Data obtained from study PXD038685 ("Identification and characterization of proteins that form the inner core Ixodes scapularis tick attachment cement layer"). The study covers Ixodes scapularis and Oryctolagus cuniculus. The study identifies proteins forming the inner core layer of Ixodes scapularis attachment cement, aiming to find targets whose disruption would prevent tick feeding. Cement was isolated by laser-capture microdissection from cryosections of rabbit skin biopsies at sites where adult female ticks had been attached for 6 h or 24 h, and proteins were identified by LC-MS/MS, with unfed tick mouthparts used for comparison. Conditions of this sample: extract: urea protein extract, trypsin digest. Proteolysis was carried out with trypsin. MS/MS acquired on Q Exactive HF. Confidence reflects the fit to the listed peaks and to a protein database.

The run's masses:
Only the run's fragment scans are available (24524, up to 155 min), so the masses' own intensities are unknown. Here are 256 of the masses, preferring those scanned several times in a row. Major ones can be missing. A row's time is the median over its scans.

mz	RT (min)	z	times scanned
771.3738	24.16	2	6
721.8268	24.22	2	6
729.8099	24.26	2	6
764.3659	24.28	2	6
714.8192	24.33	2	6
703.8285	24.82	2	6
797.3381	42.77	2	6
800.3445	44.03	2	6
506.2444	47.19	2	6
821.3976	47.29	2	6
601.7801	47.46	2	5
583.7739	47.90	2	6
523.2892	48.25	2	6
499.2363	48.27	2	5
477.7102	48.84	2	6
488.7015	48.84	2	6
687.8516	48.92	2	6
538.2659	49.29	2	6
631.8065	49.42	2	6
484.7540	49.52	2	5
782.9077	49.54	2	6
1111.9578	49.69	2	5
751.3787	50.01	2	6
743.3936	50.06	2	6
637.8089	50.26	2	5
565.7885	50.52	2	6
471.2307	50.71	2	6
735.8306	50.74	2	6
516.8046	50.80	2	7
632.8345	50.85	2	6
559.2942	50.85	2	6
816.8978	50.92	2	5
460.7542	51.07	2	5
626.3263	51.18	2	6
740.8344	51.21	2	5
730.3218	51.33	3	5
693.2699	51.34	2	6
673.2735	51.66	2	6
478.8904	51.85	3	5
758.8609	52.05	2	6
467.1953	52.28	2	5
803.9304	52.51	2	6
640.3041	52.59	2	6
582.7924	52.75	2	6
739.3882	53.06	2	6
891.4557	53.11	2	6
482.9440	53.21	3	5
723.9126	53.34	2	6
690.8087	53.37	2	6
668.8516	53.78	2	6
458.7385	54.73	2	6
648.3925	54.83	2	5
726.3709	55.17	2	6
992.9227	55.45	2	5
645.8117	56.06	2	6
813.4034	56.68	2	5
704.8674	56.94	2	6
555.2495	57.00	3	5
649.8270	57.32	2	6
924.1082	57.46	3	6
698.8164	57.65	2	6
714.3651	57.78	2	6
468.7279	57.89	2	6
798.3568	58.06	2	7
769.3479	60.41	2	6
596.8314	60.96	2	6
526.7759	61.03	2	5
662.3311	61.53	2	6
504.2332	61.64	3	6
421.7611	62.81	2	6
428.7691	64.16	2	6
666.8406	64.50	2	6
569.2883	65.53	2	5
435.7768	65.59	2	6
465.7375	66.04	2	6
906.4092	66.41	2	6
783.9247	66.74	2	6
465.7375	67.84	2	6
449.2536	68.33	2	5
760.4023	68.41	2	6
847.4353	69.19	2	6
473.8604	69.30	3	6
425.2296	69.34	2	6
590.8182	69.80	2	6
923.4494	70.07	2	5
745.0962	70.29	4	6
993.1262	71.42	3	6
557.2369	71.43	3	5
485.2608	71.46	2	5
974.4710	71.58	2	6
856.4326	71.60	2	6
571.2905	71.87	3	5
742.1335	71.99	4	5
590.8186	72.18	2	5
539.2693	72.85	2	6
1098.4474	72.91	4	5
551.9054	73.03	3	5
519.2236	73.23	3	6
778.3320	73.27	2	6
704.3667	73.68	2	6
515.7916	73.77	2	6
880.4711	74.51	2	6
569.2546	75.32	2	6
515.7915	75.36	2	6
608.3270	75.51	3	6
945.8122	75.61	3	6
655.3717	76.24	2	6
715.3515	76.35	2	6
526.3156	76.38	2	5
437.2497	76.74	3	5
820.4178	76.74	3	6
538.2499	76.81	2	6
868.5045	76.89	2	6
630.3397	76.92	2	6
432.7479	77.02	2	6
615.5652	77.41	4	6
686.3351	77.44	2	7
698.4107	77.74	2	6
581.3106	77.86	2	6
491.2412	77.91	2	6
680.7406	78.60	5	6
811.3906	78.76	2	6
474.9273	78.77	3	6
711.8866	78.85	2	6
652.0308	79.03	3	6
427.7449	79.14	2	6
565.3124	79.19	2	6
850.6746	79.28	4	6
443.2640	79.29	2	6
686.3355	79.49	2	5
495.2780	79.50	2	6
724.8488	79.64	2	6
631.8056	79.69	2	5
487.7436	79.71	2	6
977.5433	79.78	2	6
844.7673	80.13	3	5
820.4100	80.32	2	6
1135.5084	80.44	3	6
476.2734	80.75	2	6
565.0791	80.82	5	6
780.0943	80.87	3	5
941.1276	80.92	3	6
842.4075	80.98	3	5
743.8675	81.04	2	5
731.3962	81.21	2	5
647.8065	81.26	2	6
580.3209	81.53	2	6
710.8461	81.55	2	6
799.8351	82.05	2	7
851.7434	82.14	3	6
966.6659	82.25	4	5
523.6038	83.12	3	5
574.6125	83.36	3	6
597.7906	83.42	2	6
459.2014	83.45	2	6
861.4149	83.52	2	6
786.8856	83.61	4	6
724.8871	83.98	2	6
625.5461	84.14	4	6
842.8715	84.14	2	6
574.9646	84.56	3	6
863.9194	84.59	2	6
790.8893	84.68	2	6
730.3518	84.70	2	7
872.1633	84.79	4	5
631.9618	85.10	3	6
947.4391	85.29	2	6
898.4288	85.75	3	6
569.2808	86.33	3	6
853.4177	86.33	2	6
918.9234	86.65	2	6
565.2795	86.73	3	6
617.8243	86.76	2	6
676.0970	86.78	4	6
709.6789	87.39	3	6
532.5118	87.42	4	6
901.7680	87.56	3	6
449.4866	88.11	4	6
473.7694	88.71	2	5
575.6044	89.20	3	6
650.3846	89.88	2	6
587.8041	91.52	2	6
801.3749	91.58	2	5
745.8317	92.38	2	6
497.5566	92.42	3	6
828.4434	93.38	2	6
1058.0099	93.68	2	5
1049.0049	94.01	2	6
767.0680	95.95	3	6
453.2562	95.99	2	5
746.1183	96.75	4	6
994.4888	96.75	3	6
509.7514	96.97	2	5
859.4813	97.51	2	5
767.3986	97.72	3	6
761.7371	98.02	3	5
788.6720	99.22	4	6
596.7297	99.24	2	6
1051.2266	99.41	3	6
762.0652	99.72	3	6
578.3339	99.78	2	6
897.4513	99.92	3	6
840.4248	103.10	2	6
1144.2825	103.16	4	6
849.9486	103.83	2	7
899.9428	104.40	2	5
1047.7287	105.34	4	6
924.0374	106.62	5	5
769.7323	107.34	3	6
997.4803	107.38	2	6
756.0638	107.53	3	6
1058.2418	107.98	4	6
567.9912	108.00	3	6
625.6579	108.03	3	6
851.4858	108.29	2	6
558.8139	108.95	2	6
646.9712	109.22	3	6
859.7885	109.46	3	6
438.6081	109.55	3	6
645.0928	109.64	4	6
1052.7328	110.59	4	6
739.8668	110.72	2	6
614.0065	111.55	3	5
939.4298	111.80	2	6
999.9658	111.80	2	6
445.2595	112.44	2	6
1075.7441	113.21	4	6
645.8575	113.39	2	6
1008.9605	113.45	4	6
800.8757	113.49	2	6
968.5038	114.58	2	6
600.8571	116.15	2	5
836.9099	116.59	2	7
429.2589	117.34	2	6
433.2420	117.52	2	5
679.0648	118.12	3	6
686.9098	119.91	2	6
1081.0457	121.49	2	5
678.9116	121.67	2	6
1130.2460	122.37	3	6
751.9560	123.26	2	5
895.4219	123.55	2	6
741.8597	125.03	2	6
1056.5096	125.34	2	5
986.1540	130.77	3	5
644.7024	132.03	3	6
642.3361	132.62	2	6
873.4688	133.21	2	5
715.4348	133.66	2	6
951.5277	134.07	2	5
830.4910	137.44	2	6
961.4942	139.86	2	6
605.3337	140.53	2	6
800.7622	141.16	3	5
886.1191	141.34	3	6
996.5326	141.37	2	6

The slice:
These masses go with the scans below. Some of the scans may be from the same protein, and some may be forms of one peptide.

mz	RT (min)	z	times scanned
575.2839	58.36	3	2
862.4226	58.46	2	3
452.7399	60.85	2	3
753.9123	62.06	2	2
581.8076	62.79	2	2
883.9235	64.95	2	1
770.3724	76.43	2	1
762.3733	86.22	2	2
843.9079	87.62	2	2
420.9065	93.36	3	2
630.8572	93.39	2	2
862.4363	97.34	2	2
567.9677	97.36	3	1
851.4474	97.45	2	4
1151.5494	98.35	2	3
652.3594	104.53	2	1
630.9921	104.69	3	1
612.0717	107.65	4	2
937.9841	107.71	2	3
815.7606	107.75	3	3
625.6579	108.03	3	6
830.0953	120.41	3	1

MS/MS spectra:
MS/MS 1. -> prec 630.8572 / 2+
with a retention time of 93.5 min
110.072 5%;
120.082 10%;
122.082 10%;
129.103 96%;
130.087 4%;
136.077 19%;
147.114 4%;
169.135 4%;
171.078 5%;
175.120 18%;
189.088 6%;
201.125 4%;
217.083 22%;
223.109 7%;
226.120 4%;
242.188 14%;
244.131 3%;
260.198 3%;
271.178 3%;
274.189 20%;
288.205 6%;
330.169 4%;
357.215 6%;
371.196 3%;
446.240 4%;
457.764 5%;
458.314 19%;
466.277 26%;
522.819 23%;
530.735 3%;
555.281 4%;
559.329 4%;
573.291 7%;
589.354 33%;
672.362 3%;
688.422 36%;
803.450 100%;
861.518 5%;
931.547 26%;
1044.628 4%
Fragment assignments:
* 175.120 = y1
* 288.205 = y2
* 458.314 = y4
* 589.354 = y5
* 688.422 = y6
* 803.450 = y7
* 931.547 = y8
* 466.277 = y8++
* 1044.628 = y9
* 522.819 = y9++
* 217.083 = b2
* 330.169 = b3
* 573.291 = b5
* 672.362 = b6
* 271.178 = y2-NH3
* 457.764 = y8-NH3++
* 555.281 = b5-H2O
* 189.088 = a2
* 242.188 = internal-IK
* 244.131 = internal-KD
* 357.215 = internal-DIK
Best candidate: TDIKDVMGILR
Match probability: 99%

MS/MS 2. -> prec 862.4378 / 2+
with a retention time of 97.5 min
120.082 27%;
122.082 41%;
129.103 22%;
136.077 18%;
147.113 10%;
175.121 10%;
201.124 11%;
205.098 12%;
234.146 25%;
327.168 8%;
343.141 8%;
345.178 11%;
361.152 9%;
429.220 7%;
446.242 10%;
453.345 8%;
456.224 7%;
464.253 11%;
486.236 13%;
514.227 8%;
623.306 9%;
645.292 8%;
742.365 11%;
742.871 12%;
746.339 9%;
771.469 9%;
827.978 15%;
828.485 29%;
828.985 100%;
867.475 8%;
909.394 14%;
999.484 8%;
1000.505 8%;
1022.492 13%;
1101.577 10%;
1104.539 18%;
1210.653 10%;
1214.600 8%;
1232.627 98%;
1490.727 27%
Fragment assignments:
* 147.113 = y1
* 234.146 = y2
* 645.292 = y5
* 746.339 = y6
* 909.394 = y7
* 1022.492 = y8
* 1232.627 = y10
* 205.098 = b2
* 1490.727 = b13
* 129.103 = y1-H2O
* 361.152 = b4-H2O
* 345.178 = internal-GSSL
* 120.082 = Imm-F
* 136.077 = Imm-Y
Best candidate: FGSSLPIIYTPYESK, carrying a sodium ion in place of a proton (+21.982 Da) at an undetermined site
Match probability: 90%

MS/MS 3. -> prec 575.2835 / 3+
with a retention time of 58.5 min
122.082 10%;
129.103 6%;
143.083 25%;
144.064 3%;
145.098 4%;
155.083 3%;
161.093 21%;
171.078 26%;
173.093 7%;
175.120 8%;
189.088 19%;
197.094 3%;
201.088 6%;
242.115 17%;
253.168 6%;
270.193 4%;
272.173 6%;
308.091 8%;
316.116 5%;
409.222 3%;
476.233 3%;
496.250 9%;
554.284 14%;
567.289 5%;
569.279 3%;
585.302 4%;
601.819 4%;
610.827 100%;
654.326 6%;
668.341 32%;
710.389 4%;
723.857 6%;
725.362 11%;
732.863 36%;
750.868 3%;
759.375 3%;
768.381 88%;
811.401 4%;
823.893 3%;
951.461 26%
Fragment assignments:
* 175.120 = y1
* 409.222 = y3
* 496.250 = y4
* 567.289 = y5
* 654.326 = y6
* 725.362 = y7
* 951.461 = y9
* 476.233 = y9++
* 554.284 = y10++
* 610.827 = y11++
* 668.341 = y12++
* 732.863 = y13++
* 768.381 = y14++
* 189.088 = b2
* 601.819 = y11-H2O++
* 723.857 = y13-H2O++
* 759.375 = y14-H2O++
* 171.078 = b2-H2O
* 242.115 = b3-H2O
* 161.093 = a2
* 569.279 = precursor-H2O+++
* 145.098 = internal-TA-CO
* 155.083 = internal-TA-H2O
* 173.093 = internal-TA
* 201.088 = internal-AE
* 270.193 = internal-IR
* 316.116 = internal-AED
Best candidate: STAEDIRPEASASFSR
Match probability: 99%

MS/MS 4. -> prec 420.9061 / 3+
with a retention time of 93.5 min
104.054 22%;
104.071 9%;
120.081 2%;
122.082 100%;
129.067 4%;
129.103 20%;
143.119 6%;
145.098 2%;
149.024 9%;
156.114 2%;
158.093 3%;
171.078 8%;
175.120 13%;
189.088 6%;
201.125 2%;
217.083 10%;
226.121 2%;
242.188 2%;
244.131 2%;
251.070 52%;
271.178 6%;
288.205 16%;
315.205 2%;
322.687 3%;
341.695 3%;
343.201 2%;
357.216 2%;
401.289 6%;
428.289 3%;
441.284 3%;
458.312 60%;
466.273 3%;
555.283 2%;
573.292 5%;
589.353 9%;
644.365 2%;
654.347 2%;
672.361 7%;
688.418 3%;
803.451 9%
The same neutral mass as scan 1, at another charge and at about the same time. The peaks in common include scan 1's b6, y1, y2, y4, y5, y6, y7 and y8++.
Fragment assignments:
* 175.120 = y1
* 288.205 = y2
* 401.289 = y3
* 458.312 = y4
* 589.353 = y5
* 688.418 = y6
* 803.451 = y7
* 466.273 = y8++
* 217.083 = b2
* 573.292 = b5
* 672.361 = b6
* 158.093 = y1-NH3
* 271.178 = y2-NH3
* 441.284 = y4-NH3
* 555.283 = b5-H2O
* 654.347 = b6-H2O
* 189.088 = a2
* 644.365 = a6
* 242.188 = internal-IK
* 244.131 = internal-KD
* 343.201 = internal-KDV
* 357.216 = internal-DIK
* 104.054 = Imm-M
Best candidate: TDIKDVMGILR
Match probability: 99%

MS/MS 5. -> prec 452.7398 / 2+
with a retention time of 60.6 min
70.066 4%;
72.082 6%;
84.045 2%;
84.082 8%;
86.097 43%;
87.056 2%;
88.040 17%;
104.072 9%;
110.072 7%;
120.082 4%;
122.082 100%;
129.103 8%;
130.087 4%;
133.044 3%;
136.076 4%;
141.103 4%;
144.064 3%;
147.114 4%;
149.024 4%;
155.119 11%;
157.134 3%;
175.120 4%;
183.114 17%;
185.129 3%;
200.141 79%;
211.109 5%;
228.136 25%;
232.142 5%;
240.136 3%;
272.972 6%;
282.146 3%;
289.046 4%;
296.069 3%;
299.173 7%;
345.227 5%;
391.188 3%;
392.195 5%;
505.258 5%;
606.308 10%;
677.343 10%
Fragment assignments:
* 175.120 = y1
* 232.142 = y2
* 345.227 = y3
* 505.258 = y4
* 606.308 = y5
* 677.343 = y6
* 228.136 = b2
* 299.173 = b3
* 211.109 = b2-NH3
* 282.146 = b3-NH3
* 87.056 = a1
* 200.141 = a2
* 157.134 = internal-LA-CO
* 185.129 = internal-LA
* 86.097 = Imm-L/I
* 133.044 = Imm-C(cam)
Best candidate: NLATC(+57.02)LGR
Match probability: 99%

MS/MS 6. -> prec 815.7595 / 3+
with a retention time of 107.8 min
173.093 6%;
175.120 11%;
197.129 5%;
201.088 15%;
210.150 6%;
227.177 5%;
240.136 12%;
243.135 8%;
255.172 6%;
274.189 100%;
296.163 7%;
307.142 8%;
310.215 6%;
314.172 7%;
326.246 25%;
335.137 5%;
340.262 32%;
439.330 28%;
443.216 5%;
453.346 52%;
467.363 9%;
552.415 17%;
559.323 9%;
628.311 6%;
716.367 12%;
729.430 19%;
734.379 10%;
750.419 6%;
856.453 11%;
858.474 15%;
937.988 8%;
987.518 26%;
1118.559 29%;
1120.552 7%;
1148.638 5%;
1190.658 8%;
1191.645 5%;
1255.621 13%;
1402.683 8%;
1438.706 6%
Fragment assignments:
* 175.120 = y1
* 274.189 = y2
* 559.323 = y5
* 729.430 = y7
* 858.474 = y8
* 987.518 = y9
* 1118.559 = y10
* 1255.621 = y11
* 628.311 = y11++
* 1402.683 = y12
* 856.453 = y15++
* 937.988 = y16++
* 201.088 = b2
* 314.172 = b3
* 443.216 = b4
* 734.379 = b6
* 1190.658 = b10
* 296.163 = b3-H2O
* 716.367 = b6-H2O
* 173.093 = a2
* 197.129 = internal-PV
* 227.177 = internal-II
* 243.135 = internal-LE
* 310.215 = internal-PVL
Best candidate: EALEKYPVLFHMEEGIIGDVR
Match probability: 99%

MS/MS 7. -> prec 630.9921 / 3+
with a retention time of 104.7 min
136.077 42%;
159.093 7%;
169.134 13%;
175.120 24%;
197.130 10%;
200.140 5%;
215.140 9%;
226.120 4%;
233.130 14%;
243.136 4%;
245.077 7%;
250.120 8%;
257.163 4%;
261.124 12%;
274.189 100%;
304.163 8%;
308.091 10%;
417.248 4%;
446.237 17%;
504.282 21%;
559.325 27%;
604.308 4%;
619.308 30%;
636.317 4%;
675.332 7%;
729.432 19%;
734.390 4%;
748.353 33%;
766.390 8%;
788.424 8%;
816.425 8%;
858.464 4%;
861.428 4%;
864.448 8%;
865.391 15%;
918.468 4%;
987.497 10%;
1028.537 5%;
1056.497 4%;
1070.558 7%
Compared with scan 6, the neutral mass is about 554.30 Da lighter. Recurring here: scan 6's y1, y2, y5, y7, y8 and y9.
Fragment assignments:
* 175.120 = y1
* 274.189 = y2
* 446.237 = y4
* 559.325 = y5
* 729.432 = y7
* 858.464 = y8
* 987.497 = y9
* 636.317 = y11++
* 766.390 = y13++
* 864.448 = y15++
* 261.124 = b2
* 257.163 = y2-NH3
* 1070.558 = y10-CH4SO
* 604.308 = y11-CH4SO++
* 734.390 = y13-CH4SO++
* 233.130 = a2
* 169.134 = internal-PV-CO
* 197.130 = internal-PV
* 136.077 = Imm-Y
Best candidate: YPVLFHM(+15.99)EEGIIGDVR
Match probability: 98%
Probably mixed in: AKLEQTLDELEDSLER (3+), giving b2 200.140, y2 304.163, y3 417.248, y4 504.282, y5 619.308, y6 748.353, b9 1028.537

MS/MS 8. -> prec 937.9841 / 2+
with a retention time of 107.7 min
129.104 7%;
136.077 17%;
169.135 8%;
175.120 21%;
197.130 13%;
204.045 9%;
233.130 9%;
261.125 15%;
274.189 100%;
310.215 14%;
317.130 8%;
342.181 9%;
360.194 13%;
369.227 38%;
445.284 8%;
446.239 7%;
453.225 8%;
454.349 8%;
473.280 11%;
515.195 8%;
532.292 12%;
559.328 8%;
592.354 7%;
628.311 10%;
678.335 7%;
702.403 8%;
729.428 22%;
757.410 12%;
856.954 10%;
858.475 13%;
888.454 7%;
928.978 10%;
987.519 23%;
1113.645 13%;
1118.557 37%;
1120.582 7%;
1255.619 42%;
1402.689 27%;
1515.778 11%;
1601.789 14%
Relative to scan 7, the neutral mass is about 16.00 Da lighter. Recurring here: scan 7's b2, y1, y2, y4, y5, y7, y8 and y9. Shifted by that mass, divided by the ion's charge: scan 7's y11++ to 628.311.
Fragment assignments:
* 175.120 = y1
* 274.189 = y2
* 446.239 = y4
* 559.328 = y5
* 729.428 = y7
* 858.475 = y8
* 987.519 = y9
* 1118.557 = y10
* 1255.619 = y11
* 628.311 = y11++
* 1402.689 = y12
* 1515.778 = y13
* 261.125 = b2
* 360.194 = b3
* 473.280 = b4
* 757.410 = b6
* 888.454 = b7
* 1601.789 = b14
* 342.181 = b3-H2O
* 233.130 = a2
* 445.284 = a4
* 928.978 = precursor-H2O++
* 169.135 = internal-PV-CO
* 197.130 = internal-PV
* 310.215 = internal-PVL
* 136.077 = Imm-Y
Best candidate: YPVLFHMEEGIIGDVR
Match probability: 99%

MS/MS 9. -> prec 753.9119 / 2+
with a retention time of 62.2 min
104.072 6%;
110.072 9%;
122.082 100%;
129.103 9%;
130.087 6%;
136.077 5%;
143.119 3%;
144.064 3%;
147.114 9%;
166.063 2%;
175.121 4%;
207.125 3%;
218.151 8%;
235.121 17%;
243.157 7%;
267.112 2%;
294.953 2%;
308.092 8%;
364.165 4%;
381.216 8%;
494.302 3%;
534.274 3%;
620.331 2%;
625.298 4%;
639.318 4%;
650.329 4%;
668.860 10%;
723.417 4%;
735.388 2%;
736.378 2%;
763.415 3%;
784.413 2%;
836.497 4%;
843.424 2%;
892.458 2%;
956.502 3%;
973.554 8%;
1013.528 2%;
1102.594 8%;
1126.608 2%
Fragment assignments:
* 147.114 = y1
* 218.151 = y2
* 381.216 = y3
* 494.302 = y4
* 723.417 = y6
* 836.497 = y7
* 973.554 = y8
* 1102.594 = y9
* 620.331 = y10++
* 668.860 = y11++
* 534.274 = b5
* 784.413 = b7
* 1013.528 = b9
* 1126.608 = b10
* 129.103 = y1-H2O
* 130.087 = y1-NH3
* 143.119 = a2
* 364.165 = internal-PHE
* 110.072 = Imm-H
* 136.077 = Imm-Y
Best candidate: GLPHEHLTQIYAK
Match probability: 99%

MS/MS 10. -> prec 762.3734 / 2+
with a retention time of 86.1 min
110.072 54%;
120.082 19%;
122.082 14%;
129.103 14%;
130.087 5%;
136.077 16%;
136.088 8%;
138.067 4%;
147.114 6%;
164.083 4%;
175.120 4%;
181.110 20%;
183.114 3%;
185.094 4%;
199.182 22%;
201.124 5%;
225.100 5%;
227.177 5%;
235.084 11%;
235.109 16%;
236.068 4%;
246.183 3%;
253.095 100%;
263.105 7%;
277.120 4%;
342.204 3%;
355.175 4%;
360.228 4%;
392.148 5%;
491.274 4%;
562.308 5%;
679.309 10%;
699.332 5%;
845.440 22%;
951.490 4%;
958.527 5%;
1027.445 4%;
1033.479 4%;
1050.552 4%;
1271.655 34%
Fragment assignments:
* 147.114 = y1
* 246.183 = y2
* 360.228 = y3
* 491.274 = y4
* 562.308 = y5
* 845.440 = y7
* 958.527 = y8
* 1271.655 = y11
* 253.095 = b2
* 679.309 = b6
* 1033.479 = b9
* 129.103 = y1-H2O
* 130.087 = y1-NH3
* 235.084 = b2-H2O
* 225.100 = a2
* 185.094 = internal-PS
* 699.332 = internal-PWAMNV
* 110.072 = Imm-H
Best candidate: HDPSELPWAMNVK
Match probability: 99%

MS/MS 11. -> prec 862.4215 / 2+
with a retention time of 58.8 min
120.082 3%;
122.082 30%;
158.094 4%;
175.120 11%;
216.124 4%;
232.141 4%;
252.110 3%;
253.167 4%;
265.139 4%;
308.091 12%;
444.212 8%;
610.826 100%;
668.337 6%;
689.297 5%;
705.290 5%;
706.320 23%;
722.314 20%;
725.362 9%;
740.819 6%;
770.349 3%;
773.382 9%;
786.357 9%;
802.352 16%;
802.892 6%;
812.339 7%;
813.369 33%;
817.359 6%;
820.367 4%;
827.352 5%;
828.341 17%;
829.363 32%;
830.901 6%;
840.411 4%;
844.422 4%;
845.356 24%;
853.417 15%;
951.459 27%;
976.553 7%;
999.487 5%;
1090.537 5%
Same neutral mass as scan 3, in a different charge state and at about the same time. Recurring here: that scan's y1, y7, y9, y11++ and y12++.
Fragment assignments:
* 175.120 = y1
* 725.362 = y7
* 951.459 = y9
* 610.826 = y11++
* 668.337 = y12++
* 773.382 = b7
* 999.487 = b9
* 158.094 = y1-NH3
* 1090.537 = y10-NH3
* 853.417 = precursor-H2O++
* 120.082 = Imm-F
Best candidate: STAEDIRPEASASFSR
Match probability: 90%

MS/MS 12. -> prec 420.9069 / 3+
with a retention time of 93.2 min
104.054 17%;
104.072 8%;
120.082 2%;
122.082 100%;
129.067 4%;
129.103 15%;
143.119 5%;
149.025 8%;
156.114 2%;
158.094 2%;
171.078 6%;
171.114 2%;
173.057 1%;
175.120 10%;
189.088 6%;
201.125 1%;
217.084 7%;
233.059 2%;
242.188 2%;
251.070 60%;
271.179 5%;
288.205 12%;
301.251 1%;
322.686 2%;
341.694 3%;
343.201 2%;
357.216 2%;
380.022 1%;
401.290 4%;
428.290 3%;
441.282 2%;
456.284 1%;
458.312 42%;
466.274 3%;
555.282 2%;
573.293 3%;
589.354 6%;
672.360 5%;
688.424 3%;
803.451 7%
The same neutral mass as scan 1, in a different charge state and at about the same time. The peaks in common include scan 1's b6, y1, y2, y4, y5, y6, y7 and y8++.
Fragment assignments:
* 175.120 = y1
* 288.205 = y2
* 401.290 = y3
* 458.312 = y4
* 589.354 = y5
* 688.424 = y6
* 803.451 = y7
* 466.274 = y8++
* 217.084 = b2
* 573.293 = b5
* 672.360 = b6
* 158.094 = y1-NH3
* 271.179 = y2-NH3
* 441.282 = y4-NH3
* 555.282 = b5-H2O
* 189.088 = a2
* 343.201 = internal-KDV
* 357.216 = internal-DIK
* 456.284 = internal-IKDV
* 104.054 = Imm-M
Best candidate: TDIKDVMGILR
Match probability: 99%

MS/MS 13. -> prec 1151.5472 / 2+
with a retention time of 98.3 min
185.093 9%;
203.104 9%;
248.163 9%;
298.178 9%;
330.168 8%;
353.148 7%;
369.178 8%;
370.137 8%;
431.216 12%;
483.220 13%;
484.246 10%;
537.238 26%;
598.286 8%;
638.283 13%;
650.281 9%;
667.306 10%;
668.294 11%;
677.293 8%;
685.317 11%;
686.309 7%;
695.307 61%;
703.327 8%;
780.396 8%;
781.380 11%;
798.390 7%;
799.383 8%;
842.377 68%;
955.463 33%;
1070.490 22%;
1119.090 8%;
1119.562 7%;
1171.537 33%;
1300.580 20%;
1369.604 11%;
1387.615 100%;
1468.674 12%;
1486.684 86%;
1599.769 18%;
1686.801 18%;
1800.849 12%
Fragment assignments:
* 248.163 = y2
* 537.238 = y4
* 638.283 = y5
* 695.307 = y6
* 842.377 = y7
* 955.463 = y8
* 1070.490 = y9
* 1171.537 = y10
* 1300.580 = y11
* 1387.615 = y12
* 1486.684 = y13
* 1599.769 = y14
* 1686.801 = y15
* 1800.849 = y16
* 203.104 = b2
* 431.216 = b4
* 703.327 = b7
* 677.293 = y6-H2O
* 1369.604 = y12-H2O
* 1468.674 = y13-H2O
* 185.093 = b2-H2O
* 298.178 = b3-H2O
* 484.246 = b5-H2O
* 598.286 = b6-H2O
* 685.317 = b7-H2O
* 686.309 = b7-NH3
* 799.383 = b8-NH3
* 330.168 = internal-TLD
Best candidate: TTLDANSIVSETDIFGTC(+57.02)ETK
Match probability: 99%

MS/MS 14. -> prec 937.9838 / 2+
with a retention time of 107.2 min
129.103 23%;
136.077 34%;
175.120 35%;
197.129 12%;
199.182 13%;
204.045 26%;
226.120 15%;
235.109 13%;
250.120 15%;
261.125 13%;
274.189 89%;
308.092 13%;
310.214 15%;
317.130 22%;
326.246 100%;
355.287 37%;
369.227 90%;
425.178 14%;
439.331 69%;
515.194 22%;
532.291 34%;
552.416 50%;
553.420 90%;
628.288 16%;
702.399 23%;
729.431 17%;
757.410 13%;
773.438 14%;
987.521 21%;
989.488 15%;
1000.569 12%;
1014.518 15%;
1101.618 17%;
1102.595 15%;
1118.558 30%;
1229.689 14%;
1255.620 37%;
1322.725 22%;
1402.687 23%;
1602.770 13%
Same precursor as scan 8. The peaks in common include that scan's b6, y1, y2, y7, y9, y10, y11 and y12.
Fragment assignments:
* 175.120 = y1
* 274.189 = y2
* 729.431 = y7
* 987.521 = y9
* 1118.558 = y10
* 1255.620 = y11
* 1402.687 = y12
* 261.125 = b2
* 757.410 = b6
* 310.214 = internal-PVL
* 136.077 = Imm-Y
Best candidate: YPVLFHMEEGIIGDVR
Match probability: 99%

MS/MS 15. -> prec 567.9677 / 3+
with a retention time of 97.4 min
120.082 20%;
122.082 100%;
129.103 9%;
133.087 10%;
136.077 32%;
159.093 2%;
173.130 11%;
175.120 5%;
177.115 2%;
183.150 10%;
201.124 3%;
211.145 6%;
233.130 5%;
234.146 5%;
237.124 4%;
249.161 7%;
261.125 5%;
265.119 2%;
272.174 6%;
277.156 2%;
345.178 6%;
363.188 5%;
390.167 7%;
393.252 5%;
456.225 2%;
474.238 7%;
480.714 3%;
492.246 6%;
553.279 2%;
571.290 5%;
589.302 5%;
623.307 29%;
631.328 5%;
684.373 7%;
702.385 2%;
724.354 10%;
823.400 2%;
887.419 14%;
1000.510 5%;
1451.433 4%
Compared with scan 2, this peptide measures about 21.98 Da lighter. The peaks in common include that scan's y2. Shifted by that mass: scan 2's y5 to 623.307, y6 to 724.354, y7 to 887.419, y8 to 1000.510.
Fragment assignments:
* 234.146 = y2
* 363.188 = y3
* 623.307 = y5
* 724.354 = y6
* 887.419 = y7
* 1000.510 = y8
* 492.246 = b5
* 589.302 = b6
* 702.385 = b7
* 129.103 = y1-H2O
* 345.178 = y3-H2O
* 474.238 = b5-H2O
* 571.290 = b6-H2O
* 684.373 = b7-H2O
* 173.130 = internal-SL-CO
* 183.150 = internal-LP-CO
* 201.124 = internal-SL
* 211.145 = internal-LP
* 233.130 = internal-PY-CO
* 237.124 = internal-YT-CO
* 249.161 = internal-IY-CO
* 261.125 = internal-PY
* 265.119 = internal-YT
* 277.156 = internal-IY
* 390.167 = internal-PYE
* 120.082 = Imm-F
* 136.077 = Imm-Y
Best candidate: FGSSLPIIYTPYESK
Match probability: 99%

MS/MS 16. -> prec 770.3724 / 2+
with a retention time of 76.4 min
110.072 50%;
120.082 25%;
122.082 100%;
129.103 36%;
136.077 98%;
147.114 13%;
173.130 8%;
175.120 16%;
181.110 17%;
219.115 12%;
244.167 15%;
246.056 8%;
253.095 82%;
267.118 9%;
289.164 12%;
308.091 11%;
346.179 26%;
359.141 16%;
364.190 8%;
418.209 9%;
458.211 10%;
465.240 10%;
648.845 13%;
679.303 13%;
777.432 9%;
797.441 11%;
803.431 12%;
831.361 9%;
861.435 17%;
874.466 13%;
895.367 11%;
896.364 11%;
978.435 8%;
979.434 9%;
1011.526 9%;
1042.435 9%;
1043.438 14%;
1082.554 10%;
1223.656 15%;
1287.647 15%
Against scan 10, the neutral mass is about 16.00 Da heavier. Shared peaks include scan 10's b2, b6 and y1. Shifted by that mass: that scan's y7 to 861.435, y11 to 1287.647.
Fragment assignments:
* 147.114 = y1
* 861.435 = y7
* 1287.647 = y11
* 253.095 = b2
* 679.303 = b6
* 129.103 = y1-H2O
* 797.441 = y7-CH4SO
* 1223.656 = y11-CH4SO
* 110.072 = Imm-H
Best candidate: HDPSELPWAM(+15.99)NVK
Match probability: 85%
Probably mixed in: LSYMFTDM(+15.99)NEGGR (2+), giving y1 175.120, y3 289.164, b3 364.190, y4 418.209, y8 895.367, y9 1042.435

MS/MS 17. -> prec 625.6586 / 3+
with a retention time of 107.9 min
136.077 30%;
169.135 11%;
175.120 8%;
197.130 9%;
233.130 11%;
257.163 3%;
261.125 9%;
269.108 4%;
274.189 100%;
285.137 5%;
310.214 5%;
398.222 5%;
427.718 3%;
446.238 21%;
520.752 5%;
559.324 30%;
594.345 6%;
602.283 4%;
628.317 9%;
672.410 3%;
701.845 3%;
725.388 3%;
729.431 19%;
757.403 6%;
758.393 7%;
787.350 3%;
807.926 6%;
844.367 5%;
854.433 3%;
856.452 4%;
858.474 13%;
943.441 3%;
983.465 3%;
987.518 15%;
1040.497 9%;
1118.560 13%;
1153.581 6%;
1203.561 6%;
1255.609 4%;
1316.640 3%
Same neutral mass as scan 8, in a different charge state and at about the same time. Recurring here: that scan's y4, y5, y7, y8, y9, y10, y11 and y11++.
Fragment assignments:
* 175.120 = y1
* 274.189 = y2
* 446.238 = y4
* 559.324 = y5
* 672.410 = y6
* 729.431 = y7
* 858.474 = y8
* 987.518 = y9
* 1118.560 = y10
* 1255.609 = y11
* 628.317 = y11++
* 701.845 = y12++
* 758.393 = y13++
* 807.926 = y14++
* 856.452 = y15++
* 261.125 = b2
* 757.403 = b6
* 1203.561 = b10
* 602.283 = b10++
* 1316.640 = b11
* 257.163 = y2-NH3
* 233.130 = a2
* 169.135 = internal-PV-CO
* 197.130 = internal-PV
* 269.108 = internal-HM
* 285.137 = internal-FH
* 310.214 = internal-PVL
* 398.222 = internal-LFH
* 594.345 = internal-PVLFH
* 725.388 = internal-PVLFHM
* 136.077 = Imm-Y
Best candidate: YPVLFHMEEGIIGDVR
Match probability: 99%

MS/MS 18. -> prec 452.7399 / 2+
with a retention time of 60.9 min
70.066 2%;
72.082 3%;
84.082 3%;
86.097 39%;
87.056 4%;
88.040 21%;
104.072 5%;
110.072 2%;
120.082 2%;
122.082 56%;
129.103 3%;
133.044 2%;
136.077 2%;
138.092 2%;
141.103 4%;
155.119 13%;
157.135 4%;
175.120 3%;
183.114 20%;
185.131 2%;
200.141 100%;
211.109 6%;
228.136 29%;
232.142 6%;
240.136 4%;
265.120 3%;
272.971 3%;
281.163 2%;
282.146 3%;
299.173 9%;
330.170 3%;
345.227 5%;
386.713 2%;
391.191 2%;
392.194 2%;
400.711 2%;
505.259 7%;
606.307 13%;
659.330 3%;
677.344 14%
The same precursor as scan 5 and at about the same time. Shared peaks include that scan's b2, b3, y1, y2, y3, y4, y5 and y6.
Fragment assignments:
* 175.120 = y1
* 232.142 = y2
* 345.227 = y3
* 505.259 = y4
* 606.307 = y5
* 677.344 = y6
* 228.136 = b2
* 299.173 = b3
* 659.330 = y6-H2O
* 330.170 = y6-H2O++
* 386.713 = y7-H2O++
* 211.109 = b2-NH3
* 281.163 = b3-H2O
* 282.146 = b3-NH3
* 87.056 = a1
* 200.141 = a2
* 157.135 = internal-LA-CO
* 185.131 = internal-LA
* 86.097 = Imm-L/I
* 133.044 = Imm-C(cam)
Best candidate: NLATC(+57.02)LGR
Match probability: 99%

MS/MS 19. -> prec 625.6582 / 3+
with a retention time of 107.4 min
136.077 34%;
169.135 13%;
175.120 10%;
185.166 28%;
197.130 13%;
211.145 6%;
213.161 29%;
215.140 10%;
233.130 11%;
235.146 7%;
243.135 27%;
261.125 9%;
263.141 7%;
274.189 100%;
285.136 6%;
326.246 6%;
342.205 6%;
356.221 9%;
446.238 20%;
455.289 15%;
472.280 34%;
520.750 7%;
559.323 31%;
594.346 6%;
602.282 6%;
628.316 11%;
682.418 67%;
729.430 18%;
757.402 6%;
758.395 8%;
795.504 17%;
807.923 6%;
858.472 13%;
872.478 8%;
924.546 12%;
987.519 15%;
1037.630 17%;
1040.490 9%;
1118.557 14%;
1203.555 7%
Same neutral mass as scan 14, at another charge and at about the same time. The peaks in common include scan 14's b2, b6, y1, y2, y7, y9 and y10.
Fragment assignments:
* 175.120 = y1
* 274.189 = y2
* 446.238 = y4
* 559.323 = y5
* 729.430 = y7
* 858.472 = y8
* 987.519 = y9
* 1118.557 = y10
* 628.316 = y11++
* 758.395 = y13++
* 807.923 = y14++
* 261.125 = b2
* 757.402 = b6
* 1203.555 = b10
* 602.282 = b10++
* 233.130 = a2
* 169.135 = internal-PV-CO
* 197.130 = internal-PV
* 285.136 = internal-FH
* 594.346 = internal-PVLFH
* 136.077 = Imm-Y
Best candidate: YPVLFHMEEGIIGDVR
Match probability: 99%
Probably mixed in: LVIEIPLPVEK (2+), giving b2 213.161, b3 326.246, b4 455.289, y4 472.280, y6 682.418, y7 795.504, y8 924.546, y9 1037.630

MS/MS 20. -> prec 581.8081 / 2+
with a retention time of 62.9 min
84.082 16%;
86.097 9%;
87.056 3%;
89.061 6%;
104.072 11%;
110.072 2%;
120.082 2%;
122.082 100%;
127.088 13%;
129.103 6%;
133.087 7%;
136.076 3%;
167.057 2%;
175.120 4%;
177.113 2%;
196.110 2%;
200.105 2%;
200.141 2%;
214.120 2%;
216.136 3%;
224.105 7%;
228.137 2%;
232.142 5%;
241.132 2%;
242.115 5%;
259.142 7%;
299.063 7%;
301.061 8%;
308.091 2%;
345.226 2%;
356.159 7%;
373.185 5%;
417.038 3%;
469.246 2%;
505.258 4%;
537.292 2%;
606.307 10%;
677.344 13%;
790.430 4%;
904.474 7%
Compared with scan 18, the neutral mass is about 258.14 Da heavier. The peaks in common include scan 18's y1, y2, y3, y4, y5 and y6.
Fragment assignments:
* 175.120 = y1
* 232.142 = y2
* 345.226 = y3
* 505.258 = y4
* 606.307 = y5
* 677.344 = y6
* 790.430 = y7
* 904.474 = y8
* 259.142 = b2
* 373.185 = b3
* 241.132 = b2-H2O
* 242.115 = b2-NH3
* 356.159 = b3-NH3
* 469.246 = b4-NH3
* 84.082 = Imm-K-NH3
* 86.097 = Imm-L/I
* 87.056 = Imm-N
Best candidate: (+43.01)-SKNLATC(+57.02)LGR
Match probability: 70%
Next best: SK(+43.01)NLATC(+57.02)LGR, probability 20%
Too few site-determining ions to place the modification firmly.

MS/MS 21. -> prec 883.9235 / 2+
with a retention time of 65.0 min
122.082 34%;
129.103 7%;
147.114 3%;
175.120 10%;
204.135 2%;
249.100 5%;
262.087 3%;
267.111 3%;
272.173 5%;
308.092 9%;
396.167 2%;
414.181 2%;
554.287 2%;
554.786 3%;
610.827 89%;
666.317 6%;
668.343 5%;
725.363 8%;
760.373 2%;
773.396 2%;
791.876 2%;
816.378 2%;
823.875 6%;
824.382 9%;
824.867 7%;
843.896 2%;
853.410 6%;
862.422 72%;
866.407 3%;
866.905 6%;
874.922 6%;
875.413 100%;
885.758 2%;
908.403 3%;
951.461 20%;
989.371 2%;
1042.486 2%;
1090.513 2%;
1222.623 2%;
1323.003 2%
Fragment assignments:
* 175.120 = y1
* 725.363 = y7
* 951.461 = y9
* 554.287 = y10++
* 610.827 = y11++
* 668.343 = y12++
* 1042.486 = b9
* 874.922 = precursor-H2O++
* 875.413 = precursor-NH3++
* 554.786 = y10++ iso1
Best candidate: (+43.01)-STAEDIRPEASASFSR
Match probability: 35%

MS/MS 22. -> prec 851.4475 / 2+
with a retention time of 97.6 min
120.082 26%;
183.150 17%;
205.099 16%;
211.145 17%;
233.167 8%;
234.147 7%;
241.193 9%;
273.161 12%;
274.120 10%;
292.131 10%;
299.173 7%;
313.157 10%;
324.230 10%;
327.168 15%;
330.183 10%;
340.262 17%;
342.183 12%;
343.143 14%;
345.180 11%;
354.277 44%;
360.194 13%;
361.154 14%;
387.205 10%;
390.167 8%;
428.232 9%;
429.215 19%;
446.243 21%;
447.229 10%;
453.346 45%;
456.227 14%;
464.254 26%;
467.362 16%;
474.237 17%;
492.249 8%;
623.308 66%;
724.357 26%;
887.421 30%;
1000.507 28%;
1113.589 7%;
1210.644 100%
The same neutral mass as scan 15, in a different charge state and at about the same time. Shared peaks include scan 15's b5, y2, y5, y6, y7 and y8.
Fragment assignments:
* 234.147 = y2
* 623.308 = y5
* 724.357 = y6
* 887.421 = y7
* 1000.507 = y8
* 1113.589 = y9
* 1210.644 = y10
* 205.099 = b2
* 292.131 = b3
* 492.249 = b5
* 345.180 = y3-H2O
* 274.120 = b3-H2O
* 361.154 = b4-H2O
* 474.237 = b5-H2O
* 464.254 = a5
* 183.150 = internal-LP-CO
* 211.145 = internal-LP
* 324.230 = internal-LPI
* 390.167 = internal-PYE
* 120.082 = Imm-F
Best candidate: FGSSLPIIYTPYESK
Match probability: 99%

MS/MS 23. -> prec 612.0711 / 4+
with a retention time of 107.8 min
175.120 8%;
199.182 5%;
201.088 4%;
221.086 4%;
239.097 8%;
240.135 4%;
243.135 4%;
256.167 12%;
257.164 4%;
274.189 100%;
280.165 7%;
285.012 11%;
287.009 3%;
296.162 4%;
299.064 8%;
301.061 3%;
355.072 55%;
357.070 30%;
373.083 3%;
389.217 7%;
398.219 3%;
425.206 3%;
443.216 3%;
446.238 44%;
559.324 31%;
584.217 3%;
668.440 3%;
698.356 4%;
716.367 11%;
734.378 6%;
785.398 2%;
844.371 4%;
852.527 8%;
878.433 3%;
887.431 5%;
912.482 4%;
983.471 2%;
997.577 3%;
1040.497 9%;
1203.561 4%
The same neutral mass as scan 6, at another charge and at about the same time. Recurring here: that scan's b2, b4, b6, y1, y2 and y5.
Fragment assignments:
* 175.120 = y1
* 274.189 = y2
* 389.217 = y3
* 446.238 = y4
* 559.324 = y5
* 280.165 = y5++
* 201.088 = b2
* 443.216 = b4
* 734.378 = b6
* 887.431 = b15++
* 257.164 = y2-NH3
* 296.162 = b3-H2O
* 425.206 = b4-H2O
* 716.367 = b6-H2O
* 912.482 = b8-H2O
* 785.398 = b13-H2O++
* 878.433 = b15-H2O++
* 243.135 = internal-LE
* 398.219 = internal-LFH
Best candidate: EALEKYPVLFHMEEGIIGDVR
Match probability: 90%

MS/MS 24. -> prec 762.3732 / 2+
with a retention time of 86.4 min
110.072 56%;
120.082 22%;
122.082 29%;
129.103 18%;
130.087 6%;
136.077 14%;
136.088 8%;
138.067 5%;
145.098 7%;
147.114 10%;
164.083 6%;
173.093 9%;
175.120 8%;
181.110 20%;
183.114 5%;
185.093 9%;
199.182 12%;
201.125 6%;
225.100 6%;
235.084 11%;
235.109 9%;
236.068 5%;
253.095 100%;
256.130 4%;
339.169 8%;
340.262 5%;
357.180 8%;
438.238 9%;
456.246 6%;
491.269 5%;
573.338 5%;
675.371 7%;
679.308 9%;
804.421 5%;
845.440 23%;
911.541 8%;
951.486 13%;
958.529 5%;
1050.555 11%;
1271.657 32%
The same precursor as scan 10 and at about the same time. Shared peaks include that scan's b2, b6, y1, y4, y7, y8 and y11.
Fragment assignments:
* 147.114 = y1
* 491.269 = y4
* 845.440 = y7
* 958.529 = y8
* 1271.657 = y11
* 253.095 = b2
* 679.308 = b6
* 129.103 = y1-H2O
* 130.087 = y1-NH3
* 235.084 = b2-H2O
* 225.100 = a2
* 185.093 = internal-PS
* 110.072 = Imm-H
Best candidate: HDPSELPWAMNVK
Match probability: 90%

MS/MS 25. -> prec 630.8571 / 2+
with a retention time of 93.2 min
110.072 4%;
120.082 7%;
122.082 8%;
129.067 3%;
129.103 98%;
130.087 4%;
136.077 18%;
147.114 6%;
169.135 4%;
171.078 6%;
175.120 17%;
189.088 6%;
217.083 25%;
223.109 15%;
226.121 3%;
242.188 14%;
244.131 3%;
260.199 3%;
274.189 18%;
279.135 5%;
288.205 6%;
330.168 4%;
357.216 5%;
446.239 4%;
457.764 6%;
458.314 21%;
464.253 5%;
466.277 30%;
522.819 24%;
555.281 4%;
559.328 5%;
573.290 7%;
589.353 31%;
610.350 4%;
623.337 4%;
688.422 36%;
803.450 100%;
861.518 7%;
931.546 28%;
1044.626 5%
Same precursor as scan 1 and at about the same time. The peaks in common include that scan's y4, y5, y6, y7, y8, y8++, y9 and y9++.
Fragment assignments:
* 175.120 = y1
* 288.205 = y2
* 458.314 = y4
* 589.353 = y5
* 688.422 = y6
* 803.450 = y7
* 931.546 = y8
* 466.277 = y8++
* 1044.626 = y9
* 522.819 = y9++
* 217.083 = b2
* 330.168 = b3
* 573.290 = b5
* 457.764 = y8-NH3++
* 555.281 = b5-H2O
* 189.088 = a2
* 242.188 = internal-IK
* 244.131 = internal-KD
* 357.216 = internal-DIK
Best candidate: TDIKDVMGILR
Match probability: 99%

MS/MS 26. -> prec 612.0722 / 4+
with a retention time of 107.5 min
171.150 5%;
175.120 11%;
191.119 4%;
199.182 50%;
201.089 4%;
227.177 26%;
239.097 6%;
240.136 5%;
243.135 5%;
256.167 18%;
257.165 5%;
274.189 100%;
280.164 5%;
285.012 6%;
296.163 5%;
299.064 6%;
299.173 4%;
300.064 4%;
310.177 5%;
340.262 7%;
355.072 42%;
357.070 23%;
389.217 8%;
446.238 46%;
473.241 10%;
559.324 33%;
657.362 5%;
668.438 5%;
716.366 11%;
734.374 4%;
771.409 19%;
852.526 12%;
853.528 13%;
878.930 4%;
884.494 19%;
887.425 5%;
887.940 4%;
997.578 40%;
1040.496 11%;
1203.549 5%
The same neutral mass as scan 6, in a different charge state and at about the same time. The peaks in common include scan 6's b2, b6, y1, y2 and y5.
Fragment assignments:
* 175.120 = y1
* 274.189 = y2
* 389.217 = y3
* 446.238 = y4
* 559.324 = y5
* 280.164 = y5++
* 201.089 = b2
* 734.374 = b6
* 257.165 = y2-NH3
* 296.163 = b3-H2O
* 716.366 = b6-H2O
* 878.930 = b15-NH3++
* 199.182 = internal-II-CO
* 227.177 = internal-II
* 243.135 = internal-LE
Best candidate: EALEKYPVLFHMEEGIIGDVR
Match probability: 90%

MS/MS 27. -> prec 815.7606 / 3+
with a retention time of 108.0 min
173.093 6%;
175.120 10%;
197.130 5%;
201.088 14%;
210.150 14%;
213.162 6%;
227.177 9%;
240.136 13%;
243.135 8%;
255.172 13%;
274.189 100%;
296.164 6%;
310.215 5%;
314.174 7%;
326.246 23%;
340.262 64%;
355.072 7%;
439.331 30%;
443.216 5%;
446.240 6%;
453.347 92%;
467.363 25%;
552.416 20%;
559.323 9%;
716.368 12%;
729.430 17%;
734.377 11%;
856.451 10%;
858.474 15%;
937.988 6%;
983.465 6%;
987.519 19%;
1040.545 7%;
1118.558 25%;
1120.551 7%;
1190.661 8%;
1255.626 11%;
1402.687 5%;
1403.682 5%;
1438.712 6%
Same neutral mass as scan 26, at another charge. The peaks in common include scan 26's b2, b6, y1, y2, y4 and y5.
Fragment assignments:
* 175.120 = y1
* 274.189 = y2
* 446.240 = y4
* 559.323 = y5
* 729.430 = y7
* 858.474 = y8
* 987.519 = y9
* 1118.558 = y10
* 1255.626 = y11
* 1402.687 = y12
* 856.451 = y15++
* 937.988 = y16++
* 201.088 = b2
* 314.174 = b3
* 443.216 = b4
* 734.377 = b6
* 1190.661 = b10
* 296.164 = b3-H2O
* 716.368 = b6-H2O
* 173.093 = a2
* 197.130 = internal-PV
* 213.162 = internal-VL
* 227.177 = internal-II
* 243.135 = internal-LE
* 310.215 = internal-PVL
* 1403.682 = y12 iso1
Best candidate: EALEKYPVLFHMEEGIIGDVR
Match probability: 99%

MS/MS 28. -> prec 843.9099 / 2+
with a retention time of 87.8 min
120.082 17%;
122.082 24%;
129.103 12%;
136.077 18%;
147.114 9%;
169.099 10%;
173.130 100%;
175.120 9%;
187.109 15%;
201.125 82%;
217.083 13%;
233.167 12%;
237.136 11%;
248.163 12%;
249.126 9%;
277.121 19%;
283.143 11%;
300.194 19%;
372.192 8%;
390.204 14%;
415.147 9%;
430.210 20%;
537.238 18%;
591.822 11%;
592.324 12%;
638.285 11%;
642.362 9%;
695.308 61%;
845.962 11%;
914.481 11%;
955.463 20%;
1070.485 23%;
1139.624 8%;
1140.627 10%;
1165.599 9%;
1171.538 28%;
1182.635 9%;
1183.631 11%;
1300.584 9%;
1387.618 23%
Relative to scan 13, the neutral mass is about 615.27 Da lighter. The peaks in common include that scan's y4, y5, y6, y8, y9, y10, y11 and y12.
Fragment assignments:
* 147.114 = y1
* 248.163 = y2
* 537.238 = y4
* 638.285 = y5
* 695.308 = y6
* 955.463 = y8
* 1070.485 = y9
* 1171.538 = y10
* 1300.584 = y11
* 1387.618 = y12
* 201.125 = b2
* 300.194 = b3
* 129.103 = y1-H2O
* 173.130 = a2
* 169.099 = internal-VS-H2O
* 187.109 = internal-VS
* 217.083 = internal-SE
* 120.082 = Imm-F
Best candidate: SIVSETDIFGTC(+57.02)ETK
Match probability: 90%

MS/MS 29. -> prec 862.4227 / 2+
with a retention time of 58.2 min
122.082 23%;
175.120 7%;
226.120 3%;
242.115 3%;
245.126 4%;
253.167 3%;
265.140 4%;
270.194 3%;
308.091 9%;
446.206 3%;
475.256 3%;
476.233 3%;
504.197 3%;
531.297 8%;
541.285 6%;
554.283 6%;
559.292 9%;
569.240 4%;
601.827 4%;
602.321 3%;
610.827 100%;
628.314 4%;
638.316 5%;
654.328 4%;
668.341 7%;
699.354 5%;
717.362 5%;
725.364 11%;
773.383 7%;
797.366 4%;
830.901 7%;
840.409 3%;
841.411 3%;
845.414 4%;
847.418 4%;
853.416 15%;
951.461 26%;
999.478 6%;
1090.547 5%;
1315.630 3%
Same neutral mass as scan 3, in a different charge state and at about the same time. The peaks in common include that scan's y1, y6, y7, y9, y9++, y10++, y11++ and y12++.
Fragment assignments:
* 175.120 = y1
* 654.328 = y6
* 725.364 = y7
* 951.461 = y9
* 476.233 = y9++
* 554.283 = y10++
* 610.827 = y11++
* 668.341 = y12++
* 504.197 = b5
* 773.383 = b7
* 999.478 = b9
* 1315.630 = b13
* 245.126 = y2-NH3
* 601.827 = y11-H2O++
* 242.115 = b3-H2O
* 853.416 = precursor-H2O++
* 270.194 = internal-IR
Best candidate: STAEDIRPEASASFSR
Match probability: 99%

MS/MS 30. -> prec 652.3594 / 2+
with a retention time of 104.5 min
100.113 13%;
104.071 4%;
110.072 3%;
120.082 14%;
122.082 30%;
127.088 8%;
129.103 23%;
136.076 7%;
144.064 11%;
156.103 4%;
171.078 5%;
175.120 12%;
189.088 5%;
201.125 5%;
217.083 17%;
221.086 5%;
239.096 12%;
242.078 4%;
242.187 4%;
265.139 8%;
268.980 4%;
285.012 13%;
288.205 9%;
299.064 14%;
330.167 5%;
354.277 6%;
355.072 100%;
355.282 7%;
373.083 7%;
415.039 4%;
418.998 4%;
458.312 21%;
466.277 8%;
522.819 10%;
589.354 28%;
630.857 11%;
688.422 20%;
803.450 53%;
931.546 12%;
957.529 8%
Against scan 1, the neutral mass is about 43.00 Da heavier. Shared peaks include that scan's y2, y4, y5, y6, y7, y8, y8++ and y9++.
Fragment assignments:
* 175.120 = y1
* 288.205 = y2
* 458.312 = y4
* 589.354 = y5
* 688.422 = y6
* 803.450 = y7
* 931.546 = y8
* 466.277 = y8++
* 522.819 = y9++
* 242.078 = b2-H2O
Best candidate: (+43.01)-TDIKDVMGILR
Match probability: 85%

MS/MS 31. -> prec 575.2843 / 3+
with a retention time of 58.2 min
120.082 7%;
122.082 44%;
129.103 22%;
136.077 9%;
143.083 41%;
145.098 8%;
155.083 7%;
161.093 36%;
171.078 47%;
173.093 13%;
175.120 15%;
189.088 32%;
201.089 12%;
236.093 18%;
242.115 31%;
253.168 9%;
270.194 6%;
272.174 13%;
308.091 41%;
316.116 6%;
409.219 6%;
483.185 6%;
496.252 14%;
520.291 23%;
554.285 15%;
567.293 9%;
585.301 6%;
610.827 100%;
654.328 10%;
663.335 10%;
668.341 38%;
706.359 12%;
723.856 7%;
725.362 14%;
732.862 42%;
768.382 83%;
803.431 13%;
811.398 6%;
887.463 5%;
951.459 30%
Same neutral mass as scan 29, in a different charge state and at about the same time. The peaks in common include scan 29's y1, y6, y7, y9, y10++, y11++ and y12++.
Fragment assignments:
* 175.120 = y1
* 409.219 = y3
* 496.252 = y4
* 567.293 = y5
* 654.328 = y6
* 725.362 = y7
* 951.459 = y9
* 554.285 = y10++
* 610.827 = y11++
* 668.341 = y12++
* 732.862 = y13++
* 768.382 = y14++
* 189.088 = b2
* 723.856 = y13-H2O++
* 171.078 = b2-H2O
* 242.115 = b3-H2O
* 161.093 = a2
* 145.098 = internal-TA-CO
* 155.083 = internal-TA-H2O
* 173.093 = internal-TA
* 201.089 = internal-AE
* 270.194 = internal-IR
* 316.116 = internal-AED
* 120.082 = Imm-F
Best candidate: STAEDIRPEASASFSR
Match probability: 99%

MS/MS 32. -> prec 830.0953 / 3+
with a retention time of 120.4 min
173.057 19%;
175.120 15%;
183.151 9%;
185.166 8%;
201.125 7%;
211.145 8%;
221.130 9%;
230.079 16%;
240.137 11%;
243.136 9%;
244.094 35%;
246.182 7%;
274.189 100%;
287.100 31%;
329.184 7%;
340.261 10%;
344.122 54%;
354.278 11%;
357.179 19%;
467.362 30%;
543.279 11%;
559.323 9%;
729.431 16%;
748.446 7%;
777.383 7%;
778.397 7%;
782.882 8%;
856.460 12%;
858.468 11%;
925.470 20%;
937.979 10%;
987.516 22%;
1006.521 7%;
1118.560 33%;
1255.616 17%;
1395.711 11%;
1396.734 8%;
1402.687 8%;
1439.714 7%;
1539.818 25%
Relative to scan 27, this peptide measures about 43.00 Da heavier. Recurring here: scan 27's y5, y7, y8, y9, y10, y11, y12 and y16++. Moved by the same mass: scan 27's b2 to 244.094, b3 to 357.179, b6 to 777.383.
Fragment assignments:
* 175.120 = y1
* 274.189 = y2
* 559.323 = y5
* 729.431 = y7
* 858.468 = y8
* 987.516 = y9
* 1118.560 = y10
* 1255.616 = y11
* 1402.687 = y12
* 937.979 = y16++
* 173.057 = b1
* 244.094 = b2
* 357.179 = b3
* 777.383 = b6
* 329.184 = a3
* 243.136 = internal-LE
Best candidate: (+43.01)-EALEKYPVLFHMEEGIIGDVR
Match probability: 90%

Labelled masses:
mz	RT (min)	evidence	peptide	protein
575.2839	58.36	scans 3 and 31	STAEDIRPEASASFSR	Vitellogenin domain-containing protein (B7PH02)
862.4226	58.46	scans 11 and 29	STAEDIRPEASASFSR	Vitellogenin domain-containing protein (B7PH02)
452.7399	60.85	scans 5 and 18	NLATC(+57.02)LGR	Vitellogenin domain-containing protein (B7PH02)
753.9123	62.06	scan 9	GLPHEHLTQIYAK	Vitellogenin domain-containing protein (B7PH02)
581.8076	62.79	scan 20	(+43.01)-SKNLATC(+57.02)LGR (site uncertain)	Vitellogenin domain-containing protein (B7PH02)
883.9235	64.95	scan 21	(+43.01)-STAEDIRPEASASFSR (only a guess)	Vitellogenin domain-containing protein (B7PH02), if the peptide is right
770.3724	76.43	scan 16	HDPSELPWAM(+15.99)NVK	Vitellogenin domain-containing protein (B7PH02)
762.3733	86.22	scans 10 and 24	HDPSELPWAMNVK	Vitellogenin domain-containing protein (B7PH02)
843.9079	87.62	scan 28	SIVSETDIFGTC(+57.02)ETK	Vitellogenin domain-containing protein (B7PH02)
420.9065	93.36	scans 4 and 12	TDIKDVMGILR	Vitellogenin domain-containing protein (B7PH02)
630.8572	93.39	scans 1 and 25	TDIKDVMGILR	Vitellogenin domain-containing protein (B7PH02)
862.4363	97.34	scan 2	FGSSLPIIYTPYESK plus a sodium ion in place of a proton (+21.982 Da), site not determined	Vitellogenin domain-containing protein (B7PH02)
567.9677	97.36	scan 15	FGSSLPIIYTPYESK	Vitellogenin domain-containing protein (B7PH02)
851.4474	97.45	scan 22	FGSSLPIIYTPYESK	Vitellogenin domain-containing protein (B7PH02)
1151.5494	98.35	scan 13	TTLDANSIVSETDIFGTC(+57.02)ETK	Vitellogenin domain-containing protein (B7PH02)
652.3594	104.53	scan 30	(+43.01)-TDIKDVMGILR	Vitellogenin domain-containing protein (B7PH02)
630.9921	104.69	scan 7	YPVLFHM(+15.99)EEGIIGDVR	Vitellogenin domain-containing protein (B7PH02)
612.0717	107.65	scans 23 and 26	EALEKYPVLFHMEEGIIGDVR	Vitellogenin domain-containing protein (B7PH02)
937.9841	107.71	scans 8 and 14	YPVLFHMEEGIIGDVR	Vitellogenin domain-containing protein (B7PH02)
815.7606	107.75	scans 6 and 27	EALEKYPVLFHMEEGIIGDVR	Vitellogenin domain-containing protein (B7PH02)
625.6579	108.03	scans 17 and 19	YPVLFHMEEGIIGDVR	Vitellogenin domain-containing protein (B7PH02)
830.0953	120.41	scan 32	(+43.01)-EALEKYPVLFHMEEGIIGDVR	Vitellogenin domain-containing protein (B7PH02)

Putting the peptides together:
- Scans 1, 2, 3, 4, 5, 6, 7, 8, 9, 10, 11, 12, 13, 14, 15, 16, 17, 18, 19, 20, 22, 23, 24, 25, 26, 27, 28, 29, 30, 31 and 32: 11 peptides of Vitellogenin domain-containing protein (IscW_ISCW004526, B7PH02). These scans cover residues 3-36, 48-68, 80-104, 194-204, 209-224 and 231-243 of its 788 residues. Scan 21 may belong here too.